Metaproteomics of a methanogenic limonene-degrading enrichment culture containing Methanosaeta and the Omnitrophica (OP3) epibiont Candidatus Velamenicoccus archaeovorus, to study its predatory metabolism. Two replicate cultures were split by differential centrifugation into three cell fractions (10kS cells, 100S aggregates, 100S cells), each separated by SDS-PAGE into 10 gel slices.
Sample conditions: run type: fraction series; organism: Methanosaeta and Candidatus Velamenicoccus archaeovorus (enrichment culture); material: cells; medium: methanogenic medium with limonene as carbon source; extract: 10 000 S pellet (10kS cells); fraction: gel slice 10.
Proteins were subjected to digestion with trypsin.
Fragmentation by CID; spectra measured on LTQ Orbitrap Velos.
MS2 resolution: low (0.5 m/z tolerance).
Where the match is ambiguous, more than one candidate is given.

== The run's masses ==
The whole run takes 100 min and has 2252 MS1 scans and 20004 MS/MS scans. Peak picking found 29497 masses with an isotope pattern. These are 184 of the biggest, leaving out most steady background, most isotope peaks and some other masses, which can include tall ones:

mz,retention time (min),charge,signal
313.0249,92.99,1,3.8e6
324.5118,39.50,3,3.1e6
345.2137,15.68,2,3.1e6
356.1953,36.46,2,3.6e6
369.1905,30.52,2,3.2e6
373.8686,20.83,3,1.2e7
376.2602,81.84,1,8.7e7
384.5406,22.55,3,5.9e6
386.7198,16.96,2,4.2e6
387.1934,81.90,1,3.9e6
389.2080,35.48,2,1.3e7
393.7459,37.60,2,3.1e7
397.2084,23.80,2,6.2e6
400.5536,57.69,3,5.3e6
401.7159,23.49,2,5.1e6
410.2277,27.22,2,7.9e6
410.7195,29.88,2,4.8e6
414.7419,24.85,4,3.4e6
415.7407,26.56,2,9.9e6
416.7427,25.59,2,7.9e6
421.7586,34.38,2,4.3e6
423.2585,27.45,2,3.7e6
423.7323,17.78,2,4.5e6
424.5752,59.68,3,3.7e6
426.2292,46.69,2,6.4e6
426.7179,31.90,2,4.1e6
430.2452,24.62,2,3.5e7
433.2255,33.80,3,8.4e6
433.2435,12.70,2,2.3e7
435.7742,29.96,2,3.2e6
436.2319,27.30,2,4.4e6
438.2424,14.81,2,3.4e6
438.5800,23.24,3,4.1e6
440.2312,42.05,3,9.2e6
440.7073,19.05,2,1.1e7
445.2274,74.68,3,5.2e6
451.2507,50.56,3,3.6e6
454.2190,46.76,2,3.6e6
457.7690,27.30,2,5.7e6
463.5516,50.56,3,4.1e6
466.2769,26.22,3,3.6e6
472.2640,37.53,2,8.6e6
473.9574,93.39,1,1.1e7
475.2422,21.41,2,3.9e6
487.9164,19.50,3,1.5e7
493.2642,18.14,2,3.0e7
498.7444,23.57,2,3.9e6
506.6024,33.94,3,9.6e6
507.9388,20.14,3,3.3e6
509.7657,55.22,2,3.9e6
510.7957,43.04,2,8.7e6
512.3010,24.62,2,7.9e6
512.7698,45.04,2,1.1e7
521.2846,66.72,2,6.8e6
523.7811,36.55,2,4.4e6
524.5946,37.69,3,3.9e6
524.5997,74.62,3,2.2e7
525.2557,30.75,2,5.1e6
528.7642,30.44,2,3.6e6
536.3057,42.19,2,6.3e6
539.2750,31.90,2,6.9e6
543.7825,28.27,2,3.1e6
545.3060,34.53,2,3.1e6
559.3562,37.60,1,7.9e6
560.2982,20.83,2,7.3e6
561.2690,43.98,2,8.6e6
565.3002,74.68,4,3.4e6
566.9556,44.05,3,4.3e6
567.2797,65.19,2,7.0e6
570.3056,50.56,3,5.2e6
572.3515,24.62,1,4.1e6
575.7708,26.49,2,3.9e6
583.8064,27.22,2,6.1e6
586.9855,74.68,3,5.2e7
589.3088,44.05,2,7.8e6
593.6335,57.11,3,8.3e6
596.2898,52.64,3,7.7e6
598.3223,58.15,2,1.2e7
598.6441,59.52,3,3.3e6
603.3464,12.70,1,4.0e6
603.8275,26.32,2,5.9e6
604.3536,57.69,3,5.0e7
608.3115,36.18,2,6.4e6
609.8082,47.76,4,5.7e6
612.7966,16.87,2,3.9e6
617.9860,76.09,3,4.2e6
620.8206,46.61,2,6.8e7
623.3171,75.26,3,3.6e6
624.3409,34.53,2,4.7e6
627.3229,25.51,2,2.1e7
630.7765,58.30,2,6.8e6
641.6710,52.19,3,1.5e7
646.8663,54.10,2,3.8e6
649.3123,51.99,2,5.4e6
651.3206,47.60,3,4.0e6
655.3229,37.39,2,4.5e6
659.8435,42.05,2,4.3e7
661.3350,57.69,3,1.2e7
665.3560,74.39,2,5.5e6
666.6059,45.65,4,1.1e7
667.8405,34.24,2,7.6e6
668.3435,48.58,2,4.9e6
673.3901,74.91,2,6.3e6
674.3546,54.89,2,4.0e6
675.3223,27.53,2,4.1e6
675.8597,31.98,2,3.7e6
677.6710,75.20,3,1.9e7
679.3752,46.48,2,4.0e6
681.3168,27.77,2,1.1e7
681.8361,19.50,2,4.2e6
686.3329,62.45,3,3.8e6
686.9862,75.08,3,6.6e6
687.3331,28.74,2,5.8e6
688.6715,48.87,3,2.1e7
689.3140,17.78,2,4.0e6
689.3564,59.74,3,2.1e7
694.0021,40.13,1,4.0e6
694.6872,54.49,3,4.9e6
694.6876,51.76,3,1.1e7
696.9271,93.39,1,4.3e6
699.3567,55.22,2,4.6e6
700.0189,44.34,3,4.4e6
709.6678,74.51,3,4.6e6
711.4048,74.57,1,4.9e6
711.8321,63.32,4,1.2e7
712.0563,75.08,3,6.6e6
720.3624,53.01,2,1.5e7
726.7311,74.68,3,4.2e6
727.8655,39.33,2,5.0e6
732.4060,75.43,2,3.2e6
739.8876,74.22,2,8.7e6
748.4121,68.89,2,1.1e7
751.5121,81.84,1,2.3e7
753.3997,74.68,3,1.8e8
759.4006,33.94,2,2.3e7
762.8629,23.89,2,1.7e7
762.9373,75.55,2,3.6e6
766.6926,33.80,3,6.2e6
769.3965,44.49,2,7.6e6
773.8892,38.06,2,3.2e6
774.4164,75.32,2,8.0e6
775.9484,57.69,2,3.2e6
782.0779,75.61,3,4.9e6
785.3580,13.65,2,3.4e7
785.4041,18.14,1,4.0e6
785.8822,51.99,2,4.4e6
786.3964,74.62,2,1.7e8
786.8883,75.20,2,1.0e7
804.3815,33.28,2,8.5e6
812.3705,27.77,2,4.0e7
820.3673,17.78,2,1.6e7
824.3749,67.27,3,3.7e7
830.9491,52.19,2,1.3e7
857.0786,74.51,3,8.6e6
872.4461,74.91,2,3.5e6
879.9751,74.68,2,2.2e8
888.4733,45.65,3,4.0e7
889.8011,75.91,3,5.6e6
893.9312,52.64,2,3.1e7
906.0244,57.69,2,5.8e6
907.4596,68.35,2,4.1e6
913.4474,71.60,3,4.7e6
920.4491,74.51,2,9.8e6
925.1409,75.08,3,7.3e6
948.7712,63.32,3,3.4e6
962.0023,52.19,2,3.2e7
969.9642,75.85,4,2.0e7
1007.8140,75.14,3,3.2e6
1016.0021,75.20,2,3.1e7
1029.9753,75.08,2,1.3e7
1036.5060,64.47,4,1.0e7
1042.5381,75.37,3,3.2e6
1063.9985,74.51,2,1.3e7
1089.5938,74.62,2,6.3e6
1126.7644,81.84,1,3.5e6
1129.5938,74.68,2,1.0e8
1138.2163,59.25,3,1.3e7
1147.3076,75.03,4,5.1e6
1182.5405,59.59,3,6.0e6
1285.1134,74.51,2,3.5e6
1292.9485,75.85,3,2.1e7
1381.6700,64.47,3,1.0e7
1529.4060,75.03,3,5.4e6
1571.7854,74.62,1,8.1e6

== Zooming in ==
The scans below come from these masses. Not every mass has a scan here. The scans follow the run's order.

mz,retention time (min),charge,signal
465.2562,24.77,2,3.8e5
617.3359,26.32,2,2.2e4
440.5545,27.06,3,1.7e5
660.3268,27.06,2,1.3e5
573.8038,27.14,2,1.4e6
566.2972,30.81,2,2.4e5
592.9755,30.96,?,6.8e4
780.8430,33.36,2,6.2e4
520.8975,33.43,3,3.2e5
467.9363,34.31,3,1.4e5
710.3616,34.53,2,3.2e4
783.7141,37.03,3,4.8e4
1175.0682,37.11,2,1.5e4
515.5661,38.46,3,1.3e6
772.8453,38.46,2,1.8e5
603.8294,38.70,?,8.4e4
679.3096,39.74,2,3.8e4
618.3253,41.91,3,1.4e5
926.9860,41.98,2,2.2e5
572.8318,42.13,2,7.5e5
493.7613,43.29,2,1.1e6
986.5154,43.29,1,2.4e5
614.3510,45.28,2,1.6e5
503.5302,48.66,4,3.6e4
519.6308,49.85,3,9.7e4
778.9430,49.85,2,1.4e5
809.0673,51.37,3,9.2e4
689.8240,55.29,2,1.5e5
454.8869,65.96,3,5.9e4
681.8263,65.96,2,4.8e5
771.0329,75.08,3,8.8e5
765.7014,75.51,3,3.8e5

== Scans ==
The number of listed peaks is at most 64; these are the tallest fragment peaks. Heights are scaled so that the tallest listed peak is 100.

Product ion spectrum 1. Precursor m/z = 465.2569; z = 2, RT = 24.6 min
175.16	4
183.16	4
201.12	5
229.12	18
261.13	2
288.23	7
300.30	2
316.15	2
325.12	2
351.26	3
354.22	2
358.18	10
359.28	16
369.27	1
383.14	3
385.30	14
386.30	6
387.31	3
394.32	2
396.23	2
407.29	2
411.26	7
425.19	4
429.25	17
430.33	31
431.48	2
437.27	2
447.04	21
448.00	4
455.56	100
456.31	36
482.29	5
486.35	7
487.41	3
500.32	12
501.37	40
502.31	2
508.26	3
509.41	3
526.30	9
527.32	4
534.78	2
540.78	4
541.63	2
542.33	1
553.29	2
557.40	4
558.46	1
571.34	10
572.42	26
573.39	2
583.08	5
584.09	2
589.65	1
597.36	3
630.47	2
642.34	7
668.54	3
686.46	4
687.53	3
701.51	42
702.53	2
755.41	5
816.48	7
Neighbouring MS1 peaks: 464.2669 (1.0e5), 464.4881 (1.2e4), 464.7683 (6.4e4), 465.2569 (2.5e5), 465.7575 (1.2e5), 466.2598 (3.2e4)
Annotation:
- y1 +R, 175.16
- y2 +I, 288.23
- y3 +A, 359.28
- y4 +A, 430.33
- y5 +A, 501.37
- y6 +A, 572.42
- y7 +E, 701.51
- y7^2, 351.26
- y8 +D, 816.48
- b2 +LD, 229.12
- b3 +E, 358.18
- b4 +A, 429.25
- b5 +A, 500.32
- b6 +A, 571.34
- b7 +A, 642.34
- b8 +I, 755.41
- b4-18, 411.26
- b5-18, 482.29
- b6-18, 553.29
- a2, 201.12
- prec-18^2, 456.31
- y4 iso1, 431.48
- y5 iso1, 502.31
- y6 iso1, 573.39
- y7 iso1, 702.53
Putative peptide: LDEAAAAIR
Certainty: 0.99

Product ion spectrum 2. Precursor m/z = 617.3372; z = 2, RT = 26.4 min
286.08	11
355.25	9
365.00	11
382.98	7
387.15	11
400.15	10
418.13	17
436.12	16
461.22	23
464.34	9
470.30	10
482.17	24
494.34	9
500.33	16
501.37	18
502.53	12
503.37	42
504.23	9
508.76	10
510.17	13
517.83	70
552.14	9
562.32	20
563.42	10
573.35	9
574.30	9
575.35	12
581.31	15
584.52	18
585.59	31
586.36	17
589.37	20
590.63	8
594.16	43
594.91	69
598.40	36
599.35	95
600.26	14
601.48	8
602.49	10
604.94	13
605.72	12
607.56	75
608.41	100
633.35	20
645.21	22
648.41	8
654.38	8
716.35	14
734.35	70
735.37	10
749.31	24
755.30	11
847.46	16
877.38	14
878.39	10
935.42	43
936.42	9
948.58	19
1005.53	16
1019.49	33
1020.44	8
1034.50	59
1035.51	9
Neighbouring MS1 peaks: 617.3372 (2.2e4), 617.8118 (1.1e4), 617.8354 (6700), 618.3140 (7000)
Annotation:
- y4, 461.22
- y5 +T, 562.32
- y6 +A, 633.35
- y7 +T, 734.35
- y8 +I, 847.46
- y9 +T, 948.58
- y10 +A, 1019.49
- b3 +TLA, 286.08
- b5 +TI, 500.33
- y7-18, 716.35
- b7-18, 654.38
- b4 or y3-17, 387.15
- prec-18^2, 608.41
- y7 iso1, 735.37
- y10 iso1, 1020.44
Putative peptide: TLATITATGQEK
Certainty: 0.99

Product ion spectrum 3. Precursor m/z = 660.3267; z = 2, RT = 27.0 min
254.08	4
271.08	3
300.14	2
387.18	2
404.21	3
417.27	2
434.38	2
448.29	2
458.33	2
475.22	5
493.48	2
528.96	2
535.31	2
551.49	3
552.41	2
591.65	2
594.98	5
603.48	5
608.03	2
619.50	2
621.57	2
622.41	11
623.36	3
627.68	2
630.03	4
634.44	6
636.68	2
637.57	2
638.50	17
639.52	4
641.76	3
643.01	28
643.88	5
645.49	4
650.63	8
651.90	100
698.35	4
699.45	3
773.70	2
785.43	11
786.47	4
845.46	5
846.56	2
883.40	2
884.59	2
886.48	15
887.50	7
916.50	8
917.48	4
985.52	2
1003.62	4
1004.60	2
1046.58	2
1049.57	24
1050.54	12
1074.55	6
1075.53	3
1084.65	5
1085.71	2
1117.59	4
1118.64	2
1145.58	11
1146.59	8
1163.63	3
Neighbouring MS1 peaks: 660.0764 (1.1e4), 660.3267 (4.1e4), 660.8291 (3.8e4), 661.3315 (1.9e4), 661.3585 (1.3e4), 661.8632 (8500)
Annotation:
- y4, 404.21
- y5 +A, 475.22
- y6 +F, 622.41
- y7 +Y, 785.43
- y8 +T, 886.48
- y9 +Y, 1049.57
- y10^2 +R, 603.48
- b2 +NR, 271.08
- b3 +Y, 434.38
- b4 +T, 535.31
- b5 +Y, 698.35
- b6 +F, 845.46
- b7 +A, 916.50
- b8 +S, 1003.62
- b9 +A, 1074.55
- b10 +A, 1145.58
- y3-17, 300.14
- b2-17, 254.08
- b3-17, 417.27
- b8-18, 985.52
- a10, 1117.59
- y6 iso1, 623.36
- y7 iso1, 786.47
- b6 iso1, 846.56
- y8 iso1, 887.50
- b7 iso1, 917.48
- b8 iso1, 1004.60
- y9 iso1, 1050.54
- b9 iso1, 1075.53
- b10 iso1, 1146.59
Putative peptide: NRYTYFASAAR
Certainty: 0.99

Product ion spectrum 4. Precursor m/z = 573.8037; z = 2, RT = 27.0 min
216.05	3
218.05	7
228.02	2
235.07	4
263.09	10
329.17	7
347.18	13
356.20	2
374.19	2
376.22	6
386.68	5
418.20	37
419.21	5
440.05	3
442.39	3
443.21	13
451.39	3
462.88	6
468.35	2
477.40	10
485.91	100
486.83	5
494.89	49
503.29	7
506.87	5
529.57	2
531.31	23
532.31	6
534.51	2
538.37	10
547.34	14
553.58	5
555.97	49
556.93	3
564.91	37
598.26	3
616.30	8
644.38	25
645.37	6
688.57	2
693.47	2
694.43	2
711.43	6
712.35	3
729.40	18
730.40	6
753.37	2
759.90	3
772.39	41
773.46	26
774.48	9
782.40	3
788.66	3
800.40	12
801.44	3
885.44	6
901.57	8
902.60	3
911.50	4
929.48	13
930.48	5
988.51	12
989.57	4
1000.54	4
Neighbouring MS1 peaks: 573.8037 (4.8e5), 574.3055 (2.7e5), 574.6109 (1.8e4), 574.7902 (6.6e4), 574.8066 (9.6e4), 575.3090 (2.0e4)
Annotation:
- y3 +EAK, 347.18
- y4 +A, 418.20
- y5 +I, 531.31
- y6 +L, 644.38
- y7 +E, 773.46
- y8 +Q, 901.57
- y8^2, 451.39
- y9 +S, 988.51
- y9^2, 494.89
- y10^2 +S, 538.37
- b4, 374.19
- b5 +E, 503.29
- b6 +L, 616.30
- b7 +I, 729.40
- b8 +A, 800.40
- b9 +E, 929.48
- b10 +A, 1000.54
- y3-18, 329.17
- y9-18^2, 485.91
- b3-18, 228.02
- b4-18, 356.20
- b6-18, 598.26
- b7-18, 711.43
- b8-18, 782.40
- b9-18, 911.50
- a8, 772.39
- prec-18^2, 564.91
- y4 iso1, 419.21
- y5 iso1, 532.31
- y6 iso1, 645.37
- b7 iso1, 730.40
- y7 iso1, 774.48
- b8 iso1, 801.44
- y8 iso1, 902.60
- b9 iso1, 930.48
- y9 iso1, 989.57
Putative peptide: ASSQELIAEAK
Certainty: 0.99

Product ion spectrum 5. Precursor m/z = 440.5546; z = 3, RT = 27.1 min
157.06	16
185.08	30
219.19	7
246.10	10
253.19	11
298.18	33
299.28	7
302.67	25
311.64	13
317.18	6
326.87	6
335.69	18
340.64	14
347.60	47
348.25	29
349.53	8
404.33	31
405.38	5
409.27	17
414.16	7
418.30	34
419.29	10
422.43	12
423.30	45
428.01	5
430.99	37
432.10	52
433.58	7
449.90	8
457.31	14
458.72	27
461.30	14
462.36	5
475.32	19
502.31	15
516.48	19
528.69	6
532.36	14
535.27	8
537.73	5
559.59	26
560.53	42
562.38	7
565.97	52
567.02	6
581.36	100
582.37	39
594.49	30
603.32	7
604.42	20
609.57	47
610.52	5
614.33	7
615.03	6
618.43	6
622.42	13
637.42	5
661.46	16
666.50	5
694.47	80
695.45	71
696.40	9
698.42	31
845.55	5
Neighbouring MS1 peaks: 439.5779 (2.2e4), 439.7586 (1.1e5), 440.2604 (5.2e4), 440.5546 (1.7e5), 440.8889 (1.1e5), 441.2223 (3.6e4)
The same neutral mass as scan 3, at another charge and at about the same time. Shared peaks include scan 3's b4, b5, b6, y4, y5, y6 and y10^2.
Annotation:
- y2 +AR, 246.10
- y3 +A, 317.18
- y4 +S, 404.33
- y5 +A, 475.32
- y6 +F, 622.42
- y6^2, 311.64
- y10^2, 603.32
- b4, 535.27
- b5 +Y, 698.42
- b6 +F, 845.55
- b6^2, 423.30
- b7^2 +A, 458.72
- b8^2 +S, 502.31
- b9^2 +A, 537.73
- y6-18, 604.42
- y9-18^2, 516.48
- b2-18, 253.19
- y4 iso1, 405.38
Putative peptide: NRYTYFASAAR
Certainty: 0.99

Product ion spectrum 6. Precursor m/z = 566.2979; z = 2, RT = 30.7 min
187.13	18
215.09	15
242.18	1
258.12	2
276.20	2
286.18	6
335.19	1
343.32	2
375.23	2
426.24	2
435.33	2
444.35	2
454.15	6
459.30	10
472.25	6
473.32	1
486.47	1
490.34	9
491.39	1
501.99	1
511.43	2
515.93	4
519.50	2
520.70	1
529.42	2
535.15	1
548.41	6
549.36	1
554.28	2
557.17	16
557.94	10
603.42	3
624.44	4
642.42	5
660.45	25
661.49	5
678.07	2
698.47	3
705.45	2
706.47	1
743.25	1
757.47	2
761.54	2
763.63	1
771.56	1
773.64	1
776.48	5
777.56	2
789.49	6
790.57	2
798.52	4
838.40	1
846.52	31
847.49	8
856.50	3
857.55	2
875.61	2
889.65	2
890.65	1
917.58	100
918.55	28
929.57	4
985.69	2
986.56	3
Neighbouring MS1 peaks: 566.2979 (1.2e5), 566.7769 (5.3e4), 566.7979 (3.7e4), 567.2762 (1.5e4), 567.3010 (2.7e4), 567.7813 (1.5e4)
Annotation:
- y4, 490.34
- y5 +I, 603.42
- y6 +G, 660.45
- y7 +E, 789.49
- y8 +G, 846.52
- y9 +A, 917.58
- y9^2, 459.30
- y10^2 +L, 515.93
- b2 +TL, 215.09
- b3 +A, 286.18
- b8, 757.47
- b9 +V, 856.50
- b7-18, 624.44
- a2, 187.13
- prec-18^2, 557.17
- y4 iso1, 491.39
- y6 iso1, 661.49
- y7 iso1, 790.57
- y8 iso1, 847.49
- b9 iso1, 857.55
- y9 iso1, 918.55
Putative peptide: TLAGEGIDVEK
Certainty: 0.99

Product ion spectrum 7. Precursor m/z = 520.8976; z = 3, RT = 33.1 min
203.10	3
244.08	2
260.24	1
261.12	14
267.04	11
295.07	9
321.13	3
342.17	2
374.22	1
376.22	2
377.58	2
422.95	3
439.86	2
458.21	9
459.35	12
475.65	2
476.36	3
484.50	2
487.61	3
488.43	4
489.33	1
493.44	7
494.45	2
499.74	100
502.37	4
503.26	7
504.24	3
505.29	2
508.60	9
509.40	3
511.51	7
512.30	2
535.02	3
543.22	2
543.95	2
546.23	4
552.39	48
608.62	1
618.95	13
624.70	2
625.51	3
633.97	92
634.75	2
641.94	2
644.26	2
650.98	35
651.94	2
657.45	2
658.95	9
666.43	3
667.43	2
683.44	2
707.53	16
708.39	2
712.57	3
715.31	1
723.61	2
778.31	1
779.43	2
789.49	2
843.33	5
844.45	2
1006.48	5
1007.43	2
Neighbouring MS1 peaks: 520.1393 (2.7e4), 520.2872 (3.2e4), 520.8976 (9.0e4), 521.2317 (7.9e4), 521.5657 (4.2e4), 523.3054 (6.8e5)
Annotation:
- y2 +NK, 261.12
- y5 +GID, 546.23
- y6^2 +H, 342.17
- y8^2 +YA, 459.35
- y10^2 +GE, 552.39
- y11^2 +Y, 633.97
- y12^2 +F, 707.53
- b2 +M[Oxidation]F, 295.07
- b3 +Y, 458.21
- b7^2, 439.86
- b8^2 +H, 508.60
- b11^2 +GID, 650.98
- a2, 267.04
Putative peptide: M[Oxidation]FYGEYAHGIDNK
Certainty: 0.99

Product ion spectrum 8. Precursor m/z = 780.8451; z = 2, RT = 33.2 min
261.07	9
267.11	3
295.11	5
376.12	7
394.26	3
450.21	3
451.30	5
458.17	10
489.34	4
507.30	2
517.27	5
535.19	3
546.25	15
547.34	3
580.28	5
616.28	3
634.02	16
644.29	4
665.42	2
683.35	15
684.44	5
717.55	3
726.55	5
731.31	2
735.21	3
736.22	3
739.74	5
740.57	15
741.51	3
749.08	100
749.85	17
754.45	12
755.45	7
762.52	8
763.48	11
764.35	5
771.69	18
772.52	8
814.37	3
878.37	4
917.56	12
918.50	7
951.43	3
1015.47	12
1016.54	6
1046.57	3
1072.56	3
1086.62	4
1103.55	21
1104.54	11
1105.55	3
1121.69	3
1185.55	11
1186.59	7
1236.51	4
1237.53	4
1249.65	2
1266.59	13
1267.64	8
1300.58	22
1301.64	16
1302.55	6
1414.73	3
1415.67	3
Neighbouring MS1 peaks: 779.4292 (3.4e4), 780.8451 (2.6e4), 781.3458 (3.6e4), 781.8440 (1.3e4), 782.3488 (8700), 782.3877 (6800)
The same neutral mass as scan 7, in a different charge state and at about the same time. Recurring here: that scan's b2, b3, y2, y5 and y11^2.
Annotation:
- y2 +NK, 261.07
- y3 +D, 376.12
- y4 +I, 489.34
- y5 +G, 546.25
- y6 +H, 683.35
- y7 +A, 754.45
- y8 +Y, 917.56
- y9 +E, 1046.57
- y10 +G, 1103.55
- y11 +Y, 1266.59
- y11^2, 634.02
- b2 +M[Oxidation]F, 295.11
- b3 +Y, 458.17
- b5 +GE, 644.29
- b7 +YA, 878.37
- b8 +H, 1015.47
- b9 +G, 1072.56
- b10 +I, 1185.55
- b11 +D, 1300.58
- b12 +N, 1414.73
- y6-18, 665.42
- y11-17, 1249.65
- a2, 267.11
- a5, 616.28
- prec-18^2, 771.69
- y5 iso1, 547.34
- y6 iso1, 684.44
- y7 iso1, 755.45
- y8 iso1, 918.50
- b8 iso1, 1016.54
- y10 iso1, 1104.54
- b10 iso1, 1186.59
- y11 iso1, 1267.64
- b11 iso1, 1301.64
- b12 iso1, 1415.67
Putative peptide: M[Oxidation]FYGEYAHGIDNK
Certainty: 0.99

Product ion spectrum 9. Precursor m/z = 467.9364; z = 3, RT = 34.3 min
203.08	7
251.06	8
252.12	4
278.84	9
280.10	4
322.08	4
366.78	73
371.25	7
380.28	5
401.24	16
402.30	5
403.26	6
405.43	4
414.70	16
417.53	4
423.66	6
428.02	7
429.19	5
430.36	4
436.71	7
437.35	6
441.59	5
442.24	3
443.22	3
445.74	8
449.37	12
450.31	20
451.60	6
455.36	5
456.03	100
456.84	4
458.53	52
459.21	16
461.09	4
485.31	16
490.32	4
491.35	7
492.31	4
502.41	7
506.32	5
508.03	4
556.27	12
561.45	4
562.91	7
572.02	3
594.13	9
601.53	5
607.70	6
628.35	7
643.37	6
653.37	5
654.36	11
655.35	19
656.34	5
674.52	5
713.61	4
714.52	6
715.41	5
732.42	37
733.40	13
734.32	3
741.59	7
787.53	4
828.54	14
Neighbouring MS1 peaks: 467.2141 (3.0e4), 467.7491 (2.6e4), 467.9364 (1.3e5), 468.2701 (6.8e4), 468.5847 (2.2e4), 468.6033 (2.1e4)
Annotation:
- y4, 502.41
- y5 +V, 601.53
- y7^2 +GT, 380.28
- y9^2 +AS, 459.21
- b4, 485.31
- b5 +A, 556.27
- b5^2, 278.84
- b6 +S, 643.37
- b8^2 +GT, 401.24
- y8-18^2, 414.70
Putative peptide: KIQDASGTVEILK
Certainty: 0.99

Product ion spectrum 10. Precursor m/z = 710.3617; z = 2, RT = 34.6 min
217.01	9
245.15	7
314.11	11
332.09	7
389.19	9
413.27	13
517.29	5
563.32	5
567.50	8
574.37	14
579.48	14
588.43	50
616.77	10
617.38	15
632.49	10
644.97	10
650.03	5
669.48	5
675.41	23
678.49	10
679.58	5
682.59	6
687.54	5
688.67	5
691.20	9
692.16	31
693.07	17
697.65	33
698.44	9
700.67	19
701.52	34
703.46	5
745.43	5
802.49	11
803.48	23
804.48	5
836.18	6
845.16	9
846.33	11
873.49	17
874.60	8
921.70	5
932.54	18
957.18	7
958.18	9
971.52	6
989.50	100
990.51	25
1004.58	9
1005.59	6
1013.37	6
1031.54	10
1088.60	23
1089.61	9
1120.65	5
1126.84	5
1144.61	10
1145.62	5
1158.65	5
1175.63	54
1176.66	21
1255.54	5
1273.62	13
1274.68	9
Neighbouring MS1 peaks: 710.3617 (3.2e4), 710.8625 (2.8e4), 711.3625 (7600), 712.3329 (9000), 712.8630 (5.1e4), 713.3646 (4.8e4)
Annotation:
- y3 +LEK, 389.19
- y4 +Q, 517.29
- y5 +G, 574.37
- y6 +T, 675.41
- y7 +Q, 803.48
- y8 +E, 932.54
- y9 +G, 989.50
- y10 +V, 1088.60
- y11 +S, 1175.63
- y11^2, 588.43
- y12^2 +I, 644.97
- b2 +MI, 245.15
- b3 +S, 332.09
- b6 +VGE, 617.38
- b7 +Q, 745.43
- b8 +T, 846.33
- b10 +GQ, 1031.54
- b11 +L, 1144.61
- b12 +E, 1273.62
- y9-18, 971.52
- y11-17, 1158.65
- y11-18^2, 579.48
- b3-18, 314.11
- b4-18, 413.27
- b10-18, 1013.37
- b12-18, 1255.54
- prec-18^2, 701.52
- y7 iso1, 804.48
- y9 iso1, 990.51
- y10 iso1, 1089.61
- b11 iso1, 1145.62
- y11 iso1, 1176.66
- b12 iso1, 1274.68
Putative peptide: MISVGEQTGQLEK
Certainty: 0.99

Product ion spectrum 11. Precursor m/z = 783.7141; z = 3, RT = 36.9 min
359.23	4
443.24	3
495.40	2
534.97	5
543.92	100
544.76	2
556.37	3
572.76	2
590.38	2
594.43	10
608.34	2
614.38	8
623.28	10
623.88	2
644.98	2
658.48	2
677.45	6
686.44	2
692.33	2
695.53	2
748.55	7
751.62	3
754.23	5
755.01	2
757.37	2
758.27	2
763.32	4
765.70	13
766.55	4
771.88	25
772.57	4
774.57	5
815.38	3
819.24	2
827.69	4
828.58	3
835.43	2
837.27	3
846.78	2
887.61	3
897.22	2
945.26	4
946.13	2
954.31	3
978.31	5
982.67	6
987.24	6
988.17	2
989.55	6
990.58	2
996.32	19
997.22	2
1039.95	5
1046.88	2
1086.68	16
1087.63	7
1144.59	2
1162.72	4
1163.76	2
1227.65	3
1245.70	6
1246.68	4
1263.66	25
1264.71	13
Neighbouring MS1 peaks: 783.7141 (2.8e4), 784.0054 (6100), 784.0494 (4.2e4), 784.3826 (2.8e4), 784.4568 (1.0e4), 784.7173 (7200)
Annotation:
- y5, 590.38
- y6 +S, 677.45
- y7 +A, 748.55
- y8 +S, 835.43
- y10 +PG, 989.55
- y10^2, 495.40
- y11 +P, 1086.68
- y11^2, 543.92
- y12^2 +T, 594.43
- y13^2 +T, 644.98
- y14^2 +T, 695.53
- y18^2, 897.22
- y20^2 +PT, 996.32
- b4, 359.23
- b7 +PTT, 658.48
- b12, 1162.72
- b13 +T, 1263.66
- b21^2, 982.67
- b13-18, 1245.70
- b13-18^2, 623.28
- y10 iso1, 990.58
- y11 iso1, 1087.63
- b12 iso1, 1163.76
- b13 iso1, 1264.71
Putative peptide: SGLTPTTSNTTTTPPGSASFGNPR
Certainty: 0.99

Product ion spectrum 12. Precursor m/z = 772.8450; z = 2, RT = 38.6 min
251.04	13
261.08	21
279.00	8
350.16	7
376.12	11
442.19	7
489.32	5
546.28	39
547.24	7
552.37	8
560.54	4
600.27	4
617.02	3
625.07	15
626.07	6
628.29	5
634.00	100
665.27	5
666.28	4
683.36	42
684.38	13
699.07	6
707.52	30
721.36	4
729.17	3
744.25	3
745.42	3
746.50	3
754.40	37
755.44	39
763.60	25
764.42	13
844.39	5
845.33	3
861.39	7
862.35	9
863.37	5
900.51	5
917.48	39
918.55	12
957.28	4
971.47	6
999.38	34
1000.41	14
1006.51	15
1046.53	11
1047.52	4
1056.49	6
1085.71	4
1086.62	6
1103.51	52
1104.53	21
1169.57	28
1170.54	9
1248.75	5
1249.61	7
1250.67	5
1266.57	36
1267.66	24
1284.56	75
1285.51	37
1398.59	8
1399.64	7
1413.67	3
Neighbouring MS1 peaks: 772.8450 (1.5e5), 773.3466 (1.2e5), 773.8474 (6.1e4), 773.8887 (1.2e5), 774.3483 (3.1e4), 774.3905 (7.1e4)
Against scan 7, the neutral mass is about 16.00 Da lighter. Shared peaks include scan 7's y5, y10^2, y11^2 and y12^2. Moved by the same mass: that scan's b2 to 279.00, b3 to 442.19.
Annotation:
- y3 +DNK, 376.12
- y4 +I, 489.32
- y5 +G, 546.28
- y6 +H, 683.36
- y7 +A, 754.40
- y8 +Y, 917.48
- y9 +E, 1046.53
- y10 +G, 1103.51
- y10^2, 552.37
- y11 +Y, 1266.57
- y11^2, 634.00
- y12 +F, 1413.67
- y12^2, 707.52
- b2 +MF, 279.00
- b3 +Y, 442.19
- b5 +GE, 628.29
- b7 +YA, 862.35
- b8 +H, 999.38
- b9 +G, 1056.49
- b10 +I, 1169.57
- b11 +D, 1284.56
- b12 +N, 1398.59
- y6-18, 665.27
- y8-17, 900.51
- y11-17, 1249.61
- y11-18^2, 625.07
- b7-18, 844.39
- a2, 251.04
- a5, 600.27
- a8, 971.47
- b2-18 or y2, 261.08
- prec-18^2, 763.60
- y5 iso1, 547.24
- y6 iso1, 684.38
- b7 iso1, 863.37
- y8 iso1, 918.55
- b8 iso1, 1000.41
- y9 iso1, 1047.52
- y10 iso1, 1104.53
- b10 iso1, 1170.54
- y11-17 iso1, 1250.67
- y11 iso1, 1267.66
- b11 iso1, 1285.51
- b12 iso1, 1399.64
Putative peptide: MFYGEYAHGIDNK
Certainty: 0.99

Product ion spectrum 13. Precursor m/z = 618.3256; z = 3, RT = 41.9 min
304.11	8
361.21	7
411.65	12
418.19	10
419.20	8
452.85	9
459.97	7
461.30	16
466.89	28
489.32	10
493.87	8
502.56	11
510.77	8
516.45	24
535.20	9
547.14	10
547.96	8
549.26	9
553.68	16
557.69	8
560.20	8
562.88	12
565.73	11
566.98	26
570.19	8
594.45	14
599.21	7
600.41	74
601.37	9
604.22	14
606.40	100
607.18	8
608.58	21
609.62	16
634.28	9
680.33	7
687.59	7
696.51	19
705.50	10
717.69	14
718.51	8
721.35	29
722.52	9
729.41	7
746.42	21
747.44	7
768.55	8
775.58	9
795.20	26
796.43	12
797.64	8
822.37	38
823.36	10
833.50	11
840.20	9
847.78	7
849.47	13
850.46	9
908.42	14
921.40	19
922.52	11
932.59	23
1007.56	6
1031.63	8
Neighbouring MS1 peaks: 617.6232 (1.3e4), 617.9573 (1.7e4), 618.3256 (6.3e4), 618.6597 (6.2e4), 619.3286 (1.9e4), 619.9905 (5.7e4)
Annotation:
- y2 +ER, 304.11
- y5 +C[Propionamide]QD, 721.35
- y6 +T, 822.37
- y7 +V, 921.40
- y7^2, 461.30
- y8^2 +V, 510.77
- b8, 833.50
- b9 +V, 932.59
- b9^2, 466.89
- b10 +V, 1031.63
- b10^2, 516.45
- b11^2 +T, 566.98
- b14^2 +C[Propionamide]QD, 775.58
- b15^2 +E, 840.20
- y4 or y14^3, 547.14
- y5 iso1, 722.52
- y6 iso1, 823.36
- y7 iso1, 922.52
Putative peptide: ITHLPTGLVVTC[Propionamide]QDER
Certainty: 0.99

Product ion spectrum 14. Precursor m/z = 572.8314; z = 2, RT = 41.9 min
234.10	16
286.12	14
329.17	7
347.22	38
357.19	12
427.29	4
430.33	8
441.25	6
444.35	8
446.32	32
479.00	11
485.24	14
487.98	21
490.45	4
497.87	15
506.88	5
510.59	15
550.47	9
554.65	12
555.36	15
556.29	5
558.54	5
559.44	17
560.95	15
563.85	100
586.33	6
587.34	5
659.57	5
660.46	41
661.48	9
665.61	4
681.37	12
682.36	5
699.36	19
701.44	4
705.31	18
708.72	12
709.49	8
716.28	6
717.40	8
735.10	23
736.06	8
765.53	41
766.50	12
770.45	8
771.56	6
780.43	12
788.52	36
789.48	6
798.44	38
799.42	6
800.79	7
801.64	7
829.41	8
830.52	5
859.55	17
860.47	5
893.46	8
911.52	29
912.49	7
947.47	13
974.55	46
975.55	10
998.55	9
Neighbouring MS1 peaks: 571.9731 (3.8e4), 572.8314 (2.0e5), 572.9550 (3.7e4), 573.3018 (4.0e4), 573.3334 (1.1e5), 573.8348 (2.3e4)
Annotation:
- y2 +SK, 234.10
- y3 +I, 347.22
- y4 +V, 446.32
- y5 +L, 559.44
- y6 +T, 660.46
- y7 +Q, 788.52
- y8 +A, 859.55
- y8^2, 430.33
- y9 +D, 974.55
- y9^2, 487.98
- b3 +GLD, 286.12
- b4 +A, 357.19
- b5 +Q, 485.24
- b6 +T, 586.33
- b7 +L, 699.36
- b8 +V, 798.44
- b9 +I, 911.52
- b10 +S, 998.55
- b7-18, 681.37
- b8-18, 780.43
- b9-18, 893.46
- y7-18 or a8, 770.45
- prec-18^2, 563.85
- y6 iso1, 661.48
- y7 iso1, 789.48
- b8 iso1, 799.42
- y8 iso1, 860.47
- b9 iso1, 912.49
- y9 iso1, 975.55
Putative peptide: GLDAQTLVISK
Certainty: 0.99

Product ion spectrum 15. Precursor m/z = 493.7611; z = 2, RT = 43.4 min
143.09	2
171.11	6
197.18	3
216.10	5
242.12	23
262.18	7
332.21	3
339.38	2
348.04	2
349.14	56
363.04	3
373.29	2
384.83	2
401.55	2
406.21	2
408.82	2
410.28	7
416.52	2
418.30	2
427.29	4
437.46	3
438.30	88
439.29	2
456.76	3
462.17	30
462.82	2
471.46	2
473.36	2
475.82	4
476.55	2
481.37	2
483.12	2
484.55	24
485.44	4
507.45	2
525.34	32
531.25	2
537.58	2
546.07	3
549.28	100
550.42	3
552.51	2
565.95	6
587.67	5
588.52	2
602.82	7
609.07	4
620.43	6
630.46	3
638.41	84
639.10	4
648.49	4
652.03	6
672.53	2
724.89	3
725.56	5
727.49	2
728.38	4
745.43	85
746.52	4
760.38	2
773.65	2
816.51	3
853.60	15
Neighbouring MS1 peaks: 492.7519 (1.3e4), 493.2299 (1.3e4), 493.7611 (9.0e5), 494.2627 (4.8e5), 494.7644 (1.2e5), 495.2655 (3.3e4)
Annotation:
- y2 +QD, 262.18
- y3 +S, 349.14
- y4 +L, 462.17
- y5 +S, 549.28
- y6 +V, 648.49
- y7 +P, 745.43
- y8 +A, 816.51
- b2 +GL, 171.11
- b3 +A, 242.12
- b5 +PV, 438.30
- b6 +S, 525.34
- b7 +L, 638.41
- b8 +S, 725.56
- b9 +Q, 853.60
- y3-17, 332.21
- y5-18, 531.25
- y7-17, 728.38
- b7-18, 620.43
- a5, 410.28
- prec-18^2, 484.55
- b5 iso1, 439.29
- y5 iso1, 550.42
- y7 iso1, 746.52
Putative peptide: GLAPVSLSQD
Certainty: 0.99

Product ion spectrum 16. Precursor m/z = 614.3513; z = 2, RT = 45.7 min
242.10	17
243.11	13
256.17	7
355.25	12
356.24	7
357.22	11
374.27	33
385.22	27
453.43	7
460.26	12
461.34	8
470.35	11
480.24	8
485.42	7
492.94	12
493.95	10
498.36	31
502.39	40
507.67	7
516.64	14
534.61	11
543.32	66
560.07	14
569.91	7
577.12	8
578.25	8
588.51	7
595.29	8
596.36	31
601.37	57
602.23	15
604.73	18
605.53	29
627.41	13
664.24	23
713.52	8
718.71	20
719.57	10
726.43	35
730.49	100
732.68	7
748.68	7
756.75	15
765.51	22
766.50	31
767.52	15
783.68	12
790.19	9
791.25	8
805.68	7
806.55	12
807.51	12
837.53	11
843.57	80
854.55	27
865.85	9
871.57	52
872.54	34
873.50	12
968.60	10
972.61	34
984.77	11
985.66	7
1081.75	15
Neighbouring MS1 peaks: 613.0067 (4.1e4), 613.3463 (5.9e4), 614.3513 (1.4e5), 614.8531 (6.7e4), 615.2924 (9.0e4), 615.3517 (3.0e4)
Annotation:
- y3 +NLK, 374.27
- y4 +Q, 502.39
- y5 +V, 601.37
- y6 +E, 730.49
- y7 +I, 843.57
- y8 +E, 972.61
- y9^2 +L, 543.32
- b3 +AAL, 256.17
- b4 +E, 385.22
- b5 +I, 498.36
- b6 +E, 627.41
- b7 +V, 726.43
- b8 +Q, 854.55
- b9 +N, 968.60
- b10 +L, 1081.75
- y4-17, 485.42
- y10-18^2, 569.91
- b8-17, 837.53
- a5, 470.35
- prec-18^2, 605.53
- y5 iso1, 602.23
Putative peptide: AALEIEVQNLK
Certainty: 0.99

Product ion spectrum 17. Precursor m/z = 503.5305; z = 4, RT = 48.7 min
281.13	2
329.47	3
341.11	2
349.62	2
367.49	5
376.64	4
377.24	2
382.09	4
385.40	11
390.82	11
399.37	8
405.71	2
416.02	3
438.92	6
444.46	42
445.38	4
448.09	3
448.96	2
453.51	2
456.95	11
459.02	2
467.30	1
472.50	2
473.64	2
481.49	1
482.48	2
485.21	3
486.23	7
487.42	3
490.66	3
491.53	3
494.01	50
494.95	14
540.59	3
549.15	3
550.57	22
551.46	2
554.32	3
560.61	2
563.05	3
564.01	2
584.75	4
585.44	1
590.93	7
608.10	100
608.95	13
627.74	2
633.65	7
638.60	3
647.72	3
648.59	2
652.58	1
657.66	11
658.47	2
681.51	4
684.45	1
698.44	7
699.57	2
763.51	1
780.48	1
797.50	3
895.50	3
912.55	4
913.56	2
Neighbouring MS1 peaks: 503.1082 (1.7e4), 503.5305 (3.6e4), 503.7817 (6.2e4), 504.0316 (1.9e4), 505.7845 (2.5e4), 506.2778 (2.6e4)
Annotation:
- y8^2, 444.46
- y9^2 +V, 494.01
- y10^2 +I, 550.57
- y11^2 +D, 608.10
- y12^2 +V, 657.66
- b6, 698.44
- b7 +V, 797.50
- b8 +D, 912.55
- b8^2, 456.95
- b10^2 +IV, 563.05
- b8 iso1, 913.56
Putative peptide: IKLNDNVDIVGMRPEIGK
Certainty: 0.99

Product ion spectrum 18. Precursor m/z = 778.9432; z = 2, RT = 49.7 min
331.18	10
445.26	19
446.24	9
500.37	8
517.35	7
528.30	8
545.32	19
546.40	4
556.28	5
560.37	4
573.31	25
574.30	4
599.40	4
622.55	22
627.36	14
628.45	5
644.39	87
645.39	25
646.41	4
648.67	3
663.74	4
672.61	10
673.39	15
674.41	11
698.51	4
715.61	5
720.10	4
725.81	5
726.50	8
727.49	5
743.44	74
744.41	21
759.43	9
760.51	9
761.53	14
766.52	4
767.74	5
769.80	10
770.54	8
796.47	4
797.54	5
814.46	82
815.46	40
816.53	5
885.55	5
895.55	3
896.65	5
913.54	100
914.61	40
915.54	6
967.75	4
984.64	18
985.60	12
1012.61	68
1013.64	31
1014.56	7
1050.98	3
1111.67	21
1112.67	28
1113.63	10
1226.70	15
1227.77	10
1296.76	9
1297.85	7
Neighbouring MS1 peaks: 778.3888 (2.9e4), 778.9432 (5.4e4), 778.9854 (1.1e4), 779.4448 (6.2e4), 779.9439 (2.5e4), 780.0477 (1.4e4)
Annotation:
- y3 +PSK, 331.18
- y4 +N, 445.26
- y5 +Q, 573.31
- y7 +VA, 743.44
- y8 +A, 814.46
- y9 +V, 913.54
- y10 +V, 1012.61
- y11 +V, 1111.67
- y13 +GQ, 1296.76
- b4, 446.24
- b5 +V, 545.32
- b10, 984.64
- b11 +Q, 1112.67
- b12 +N, 1226.70
- b5-17, 528.30
- a5, 517.35
- a9, 885.55
- b6-17 or y6-17, 627.36
- y6 or b6, 644.39
- prec-18^2, 769.80
- b5 iso1, 546.40
- y5 iso1, 574.30
- y7 iso1, 744.41
- y8 iso1, 815.46
- y9 iso1, 914.61
- b10 iso1, 985.60
- y10 iso1, 1013.64
- b11 iso1, 1113.63
- b12 iso1, 1227.77
- y13 iso1, 1297.85
Putative peptide: LFGQVVVAVAQNPSK
Certainty: 0.99

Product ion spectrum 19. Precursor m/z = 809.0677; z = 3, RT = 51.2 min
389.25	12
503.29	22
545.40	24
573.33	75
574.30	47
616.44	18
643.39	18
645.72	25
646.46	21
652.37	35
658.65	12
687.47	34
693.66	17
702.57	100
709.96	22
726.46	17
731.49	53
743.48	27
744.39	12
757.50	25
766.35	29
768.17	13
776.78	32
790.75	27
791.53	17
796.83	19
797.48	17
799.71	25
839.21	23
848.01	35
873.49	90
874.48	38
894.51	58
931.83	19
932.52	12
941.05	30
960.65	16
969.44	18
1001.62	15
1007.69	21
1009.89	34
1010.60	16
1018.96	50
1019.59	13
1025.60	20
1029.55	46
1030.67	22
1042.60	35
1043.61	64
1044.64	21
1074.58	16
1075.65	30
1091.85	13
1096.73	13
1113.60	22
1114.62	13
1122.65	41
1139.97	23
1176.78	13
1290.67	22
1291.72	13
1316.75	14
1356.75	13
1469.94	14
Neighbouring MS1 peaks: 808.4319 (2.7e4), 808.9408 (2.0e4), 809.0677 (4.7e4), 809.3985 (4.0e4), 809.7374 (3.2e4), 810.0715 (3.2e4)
Annotation: none
Putative peptide: no confident match

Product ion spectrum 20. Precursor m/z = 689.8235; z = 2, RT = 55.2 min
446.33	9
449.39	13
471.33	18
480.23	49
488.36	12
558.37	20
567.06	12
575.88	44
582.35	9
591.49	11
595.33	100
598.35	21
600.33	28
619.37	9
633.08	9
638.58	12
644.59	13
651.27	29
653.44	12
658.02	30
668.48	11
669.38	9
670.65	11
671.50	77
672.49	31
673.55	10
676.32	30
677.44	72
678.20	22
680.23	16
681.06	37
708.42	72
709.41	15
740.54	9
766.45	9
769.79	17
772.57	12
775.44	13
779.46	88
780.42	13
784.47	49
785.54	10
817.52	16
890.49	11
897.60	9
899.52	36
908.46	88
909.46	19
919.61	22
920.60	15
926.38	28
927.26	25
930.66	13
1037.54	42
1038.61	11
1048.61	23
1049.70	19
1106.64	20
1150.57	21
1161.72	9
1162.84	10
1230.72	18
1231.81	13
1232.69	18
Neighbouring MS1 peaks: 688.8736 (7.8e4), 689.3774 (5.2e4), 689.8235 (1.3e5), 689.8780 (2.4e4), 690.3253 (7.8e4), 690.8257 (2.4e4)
Annotation:
- y4, 480.23
- y5 +D, 595.33
- y6 +L, 708.42
- y7 +A, 779.46
- y8 +E, 908.46
- y9 +E, 1037.54
- y10 +L, 1150.57
- y10^2, 575.88
- b4, 471.33
- b5 +E, 600.33
- b6 +A, 671.50
- b7 +L, 784.47
- b8 +D, 899.52
- b11 +GM[Oxidation]E, 1232.69
- y8-18, 890.49
- b5-18, 582.35
- b6-18, 653.44
- b7-18, 766.45
- prec-18^2, 681.06
- b6 iso1, 672.49
- y6 iso1, 709.41
- y7 iso1, 780.42
- b7 iso1, 785.54
- y8 iso1, 909.46
- y9 iso1, 1038.61
Putative peptide: LDLEEALDGM[Oxidation]EK
Certainty: 0.99

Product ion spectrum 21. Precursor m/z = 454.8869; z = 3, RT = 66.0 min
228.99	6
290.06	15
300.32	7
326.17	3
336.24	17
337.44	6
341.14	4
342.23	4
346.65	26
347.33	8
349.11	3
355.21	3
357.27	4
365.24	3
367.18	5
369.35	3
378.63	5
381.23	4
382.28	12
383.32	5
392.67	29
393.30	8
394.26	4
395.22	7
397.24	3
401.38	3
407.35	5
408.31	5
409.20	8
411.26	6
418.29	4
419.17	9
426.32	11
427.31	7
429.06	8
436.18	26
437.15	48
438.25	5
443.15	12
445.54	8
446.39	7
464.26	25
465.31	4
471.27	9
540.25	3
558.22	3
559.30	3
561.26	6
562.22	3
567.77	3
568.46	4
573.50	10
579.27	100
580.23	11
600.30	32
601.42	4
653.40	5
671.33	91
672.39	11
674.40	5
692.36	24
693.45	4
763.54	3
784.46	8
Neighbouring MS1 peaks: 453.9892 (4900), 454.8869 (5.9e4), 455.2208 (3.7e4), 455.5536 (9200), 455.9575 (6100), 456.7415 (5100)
Relative to scan 20, the neutral mass is about 15.99 Da lighter. The peaks in common include that scan's b4, b5, b6 and b7. Shifted by that mass, divided by the ion's charge: that scan's y4 to 464.26, y5 to 579.27, y6 to 692.36, y10^2 to 567.77.
Annotation:
- y4, 464.26
- y5 +D, 579.27
- y5^2, 290.06
- y6 +L, 692.36
- y6^2, 346.65
- y7^2 +A, 382.28
- y10^2 +LEE, 567.77
- b3 +LDL, 342.23
- b4 +E, 471.27
- b5 +E, 600.30
- b6 +A, 671.33
- b6^2, 336.24
- b7 +L, 784.46
- b7^2, 392.67
- y5-18, 561.26
- y4 iso1, 465.31
- y5 iso1, 580.23
- b5 iso1, 601.42
- b6 iso1, 672.39
- y6 iso1, 693.45
Putative peptide: LDLEEALDGMEK
Certainty: 0.99

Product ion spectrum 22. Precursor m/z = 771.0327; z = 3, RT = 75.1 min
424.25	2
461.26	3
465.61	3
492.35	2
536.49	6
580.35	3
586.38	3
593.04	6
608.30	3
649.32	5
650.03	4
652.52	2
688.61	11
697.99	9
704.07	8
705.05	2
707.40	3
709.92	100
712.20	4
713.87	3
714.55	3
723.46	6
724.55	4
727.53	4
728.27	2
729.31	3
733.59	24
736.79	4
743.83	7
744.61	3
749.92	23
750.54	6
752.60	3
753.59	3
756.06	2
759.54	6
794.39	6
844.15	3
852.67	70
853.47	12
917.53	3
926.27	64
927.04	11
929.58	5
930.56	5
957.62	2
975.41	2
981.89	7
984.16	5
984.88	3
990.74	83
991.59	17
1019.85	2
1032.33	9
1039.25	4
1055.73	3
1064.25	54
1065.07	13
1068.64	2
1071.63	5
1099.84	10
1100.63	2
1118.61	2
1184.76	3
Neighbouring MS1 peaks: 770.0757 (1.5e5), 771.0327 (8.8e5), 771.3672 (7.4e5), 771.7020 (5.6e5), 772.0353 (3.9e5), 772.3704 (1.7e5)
Annotation:
- y4, 586.38
- y5 +H, 723.46
- y6 +A, 794.39
- y7 +Y, 957.62
- y8 +N, 1071.63
- y9 +L, 1184.76
- y9^2, 593.04
- y13^2, 852.67
- y14^2 +F, 926.27
- y15^2 +E, 990.74
- y16^2 +M[Oxidation], 1064.25
- y16^3, 709.92
- y17^2 +A, 1099.84
- y17^3, 733.59
- b4, 461.26
- b5 +F, 608.30
Putative peptide: LAM[Oxidation]EFYNELLNYAHYFTR
Certainty: 0.99

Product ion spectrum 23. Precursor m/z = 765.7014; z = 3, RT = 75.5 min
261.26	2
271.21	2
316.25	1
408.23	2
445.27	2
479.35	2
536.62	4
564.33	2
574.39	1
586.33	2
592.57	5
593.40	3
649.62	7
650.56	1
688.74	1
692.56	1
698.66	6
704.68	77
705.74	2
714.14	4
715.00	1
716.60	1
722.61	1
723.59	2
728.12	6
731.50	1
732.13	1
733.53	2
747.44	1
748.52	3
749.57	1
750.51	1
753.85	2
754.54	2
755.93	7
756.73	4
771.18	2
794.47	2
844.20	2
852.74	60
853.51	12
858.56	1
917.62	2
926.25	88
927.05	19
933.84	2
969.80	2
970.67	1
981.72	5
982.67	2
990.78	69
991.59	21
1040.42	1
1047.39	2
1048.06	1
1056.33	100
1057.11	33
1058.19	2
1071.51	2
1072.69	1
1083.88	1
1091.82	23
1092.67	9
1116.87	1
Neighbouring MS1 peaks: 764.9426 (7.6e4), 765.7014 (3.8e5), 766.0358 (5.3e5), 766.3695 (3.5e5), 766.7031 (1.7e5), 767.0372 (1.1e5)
Against scan 22, the neutral mass is about 15.99 Da lighter. The peaks in common include scan 22's y4, y8, y13^2, y14^2 and y15^2. Shifted by that mass, divided by the ion's charge: scan 22's b4 to 445.27, y16^2 to 1056.33, y16^3 to 704.68, y17^2 to 1091.82, y17^3 to 728.12.
Annotation:
- y4, 586.33
- y8, 1071.51
- y8^2, 536.62
- y10^2 +LL, 649.62
- y11^2 +E, 714.14
- y13^2 +YN, 852.74
- y14^2 +F, 926.25
- y15^2 +E, 990.78
- y16^2 +M, 1056.33
- y16^3, 704.68
- y17^2 +A, 1091.82
- y17^3, 728.12
- b4, 445.27
- y8 iso1, 1072.69
Putative peptide: LAMEFYNELLNYAHYFTR
Certainty: 0.99

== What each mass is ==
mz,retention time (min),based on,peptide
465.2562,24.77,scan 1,LDEAAAAIR
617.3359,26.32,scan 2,TLATITATGQEK
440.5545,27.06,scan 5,NRYTYFASAAR
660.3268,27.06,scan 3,NRYTYFASAAR
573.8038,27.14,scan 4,ASSQELIAEAK
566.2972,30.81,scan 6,TLAGEGIDVEK
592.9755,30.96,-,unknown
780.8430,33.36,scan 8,M[Oxidation]FYGEYAHGIDNK
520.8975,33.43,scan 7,M[Oxidation]FYGEYAHGIDNK
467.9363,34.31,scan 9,KIQDASGTVEILK
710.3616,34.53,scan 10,MISVGEQTGQLEK
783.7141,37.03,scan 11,SGLTPTTSNTTTTPPGSASFGNPR
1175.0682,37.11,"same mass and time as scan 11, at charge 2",SGLTPTTSNTTTTPPGSASFGNPR
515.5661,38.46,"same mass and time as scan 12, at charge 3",MFYGEYAHGIDNK
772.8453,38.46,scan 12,MFYGEYAHGIDNK
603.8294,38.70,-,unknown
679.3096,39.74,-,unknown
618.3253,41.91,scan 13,ITHLPTGLVVTC[Propionamide]QDER
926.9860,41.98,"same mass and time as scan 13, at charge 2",ITHLPTGLVVTC[Propionamide]QDER
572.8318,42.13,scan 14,GLDAQTLVISK
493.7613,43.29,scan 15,GLAPVSLSQD
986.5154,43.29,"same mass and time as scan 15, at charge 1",GLAPVSLSQD
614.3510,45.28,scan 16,AALEIEVQNLK
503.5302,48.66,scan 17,IKLNDNVDIVGMRPEIGK
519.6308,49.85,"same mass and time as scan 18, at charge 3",LFGQVVVAVAQNPSK
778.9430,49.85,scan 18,LFGQVVVAVAQNPSK
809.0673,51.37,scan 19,unknown
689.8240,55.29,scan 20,LDLEEALDGM[Oxidation]EK
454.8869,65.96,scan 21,LDLEEALDGMEK
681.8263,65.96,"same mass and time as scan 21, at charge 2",LDLEEALDGMEK
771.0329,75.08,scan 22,LAM[Oxidation]EFYNELLNYAHYFTR
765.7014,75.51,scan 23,LAMEFYNELLNYAHYFTR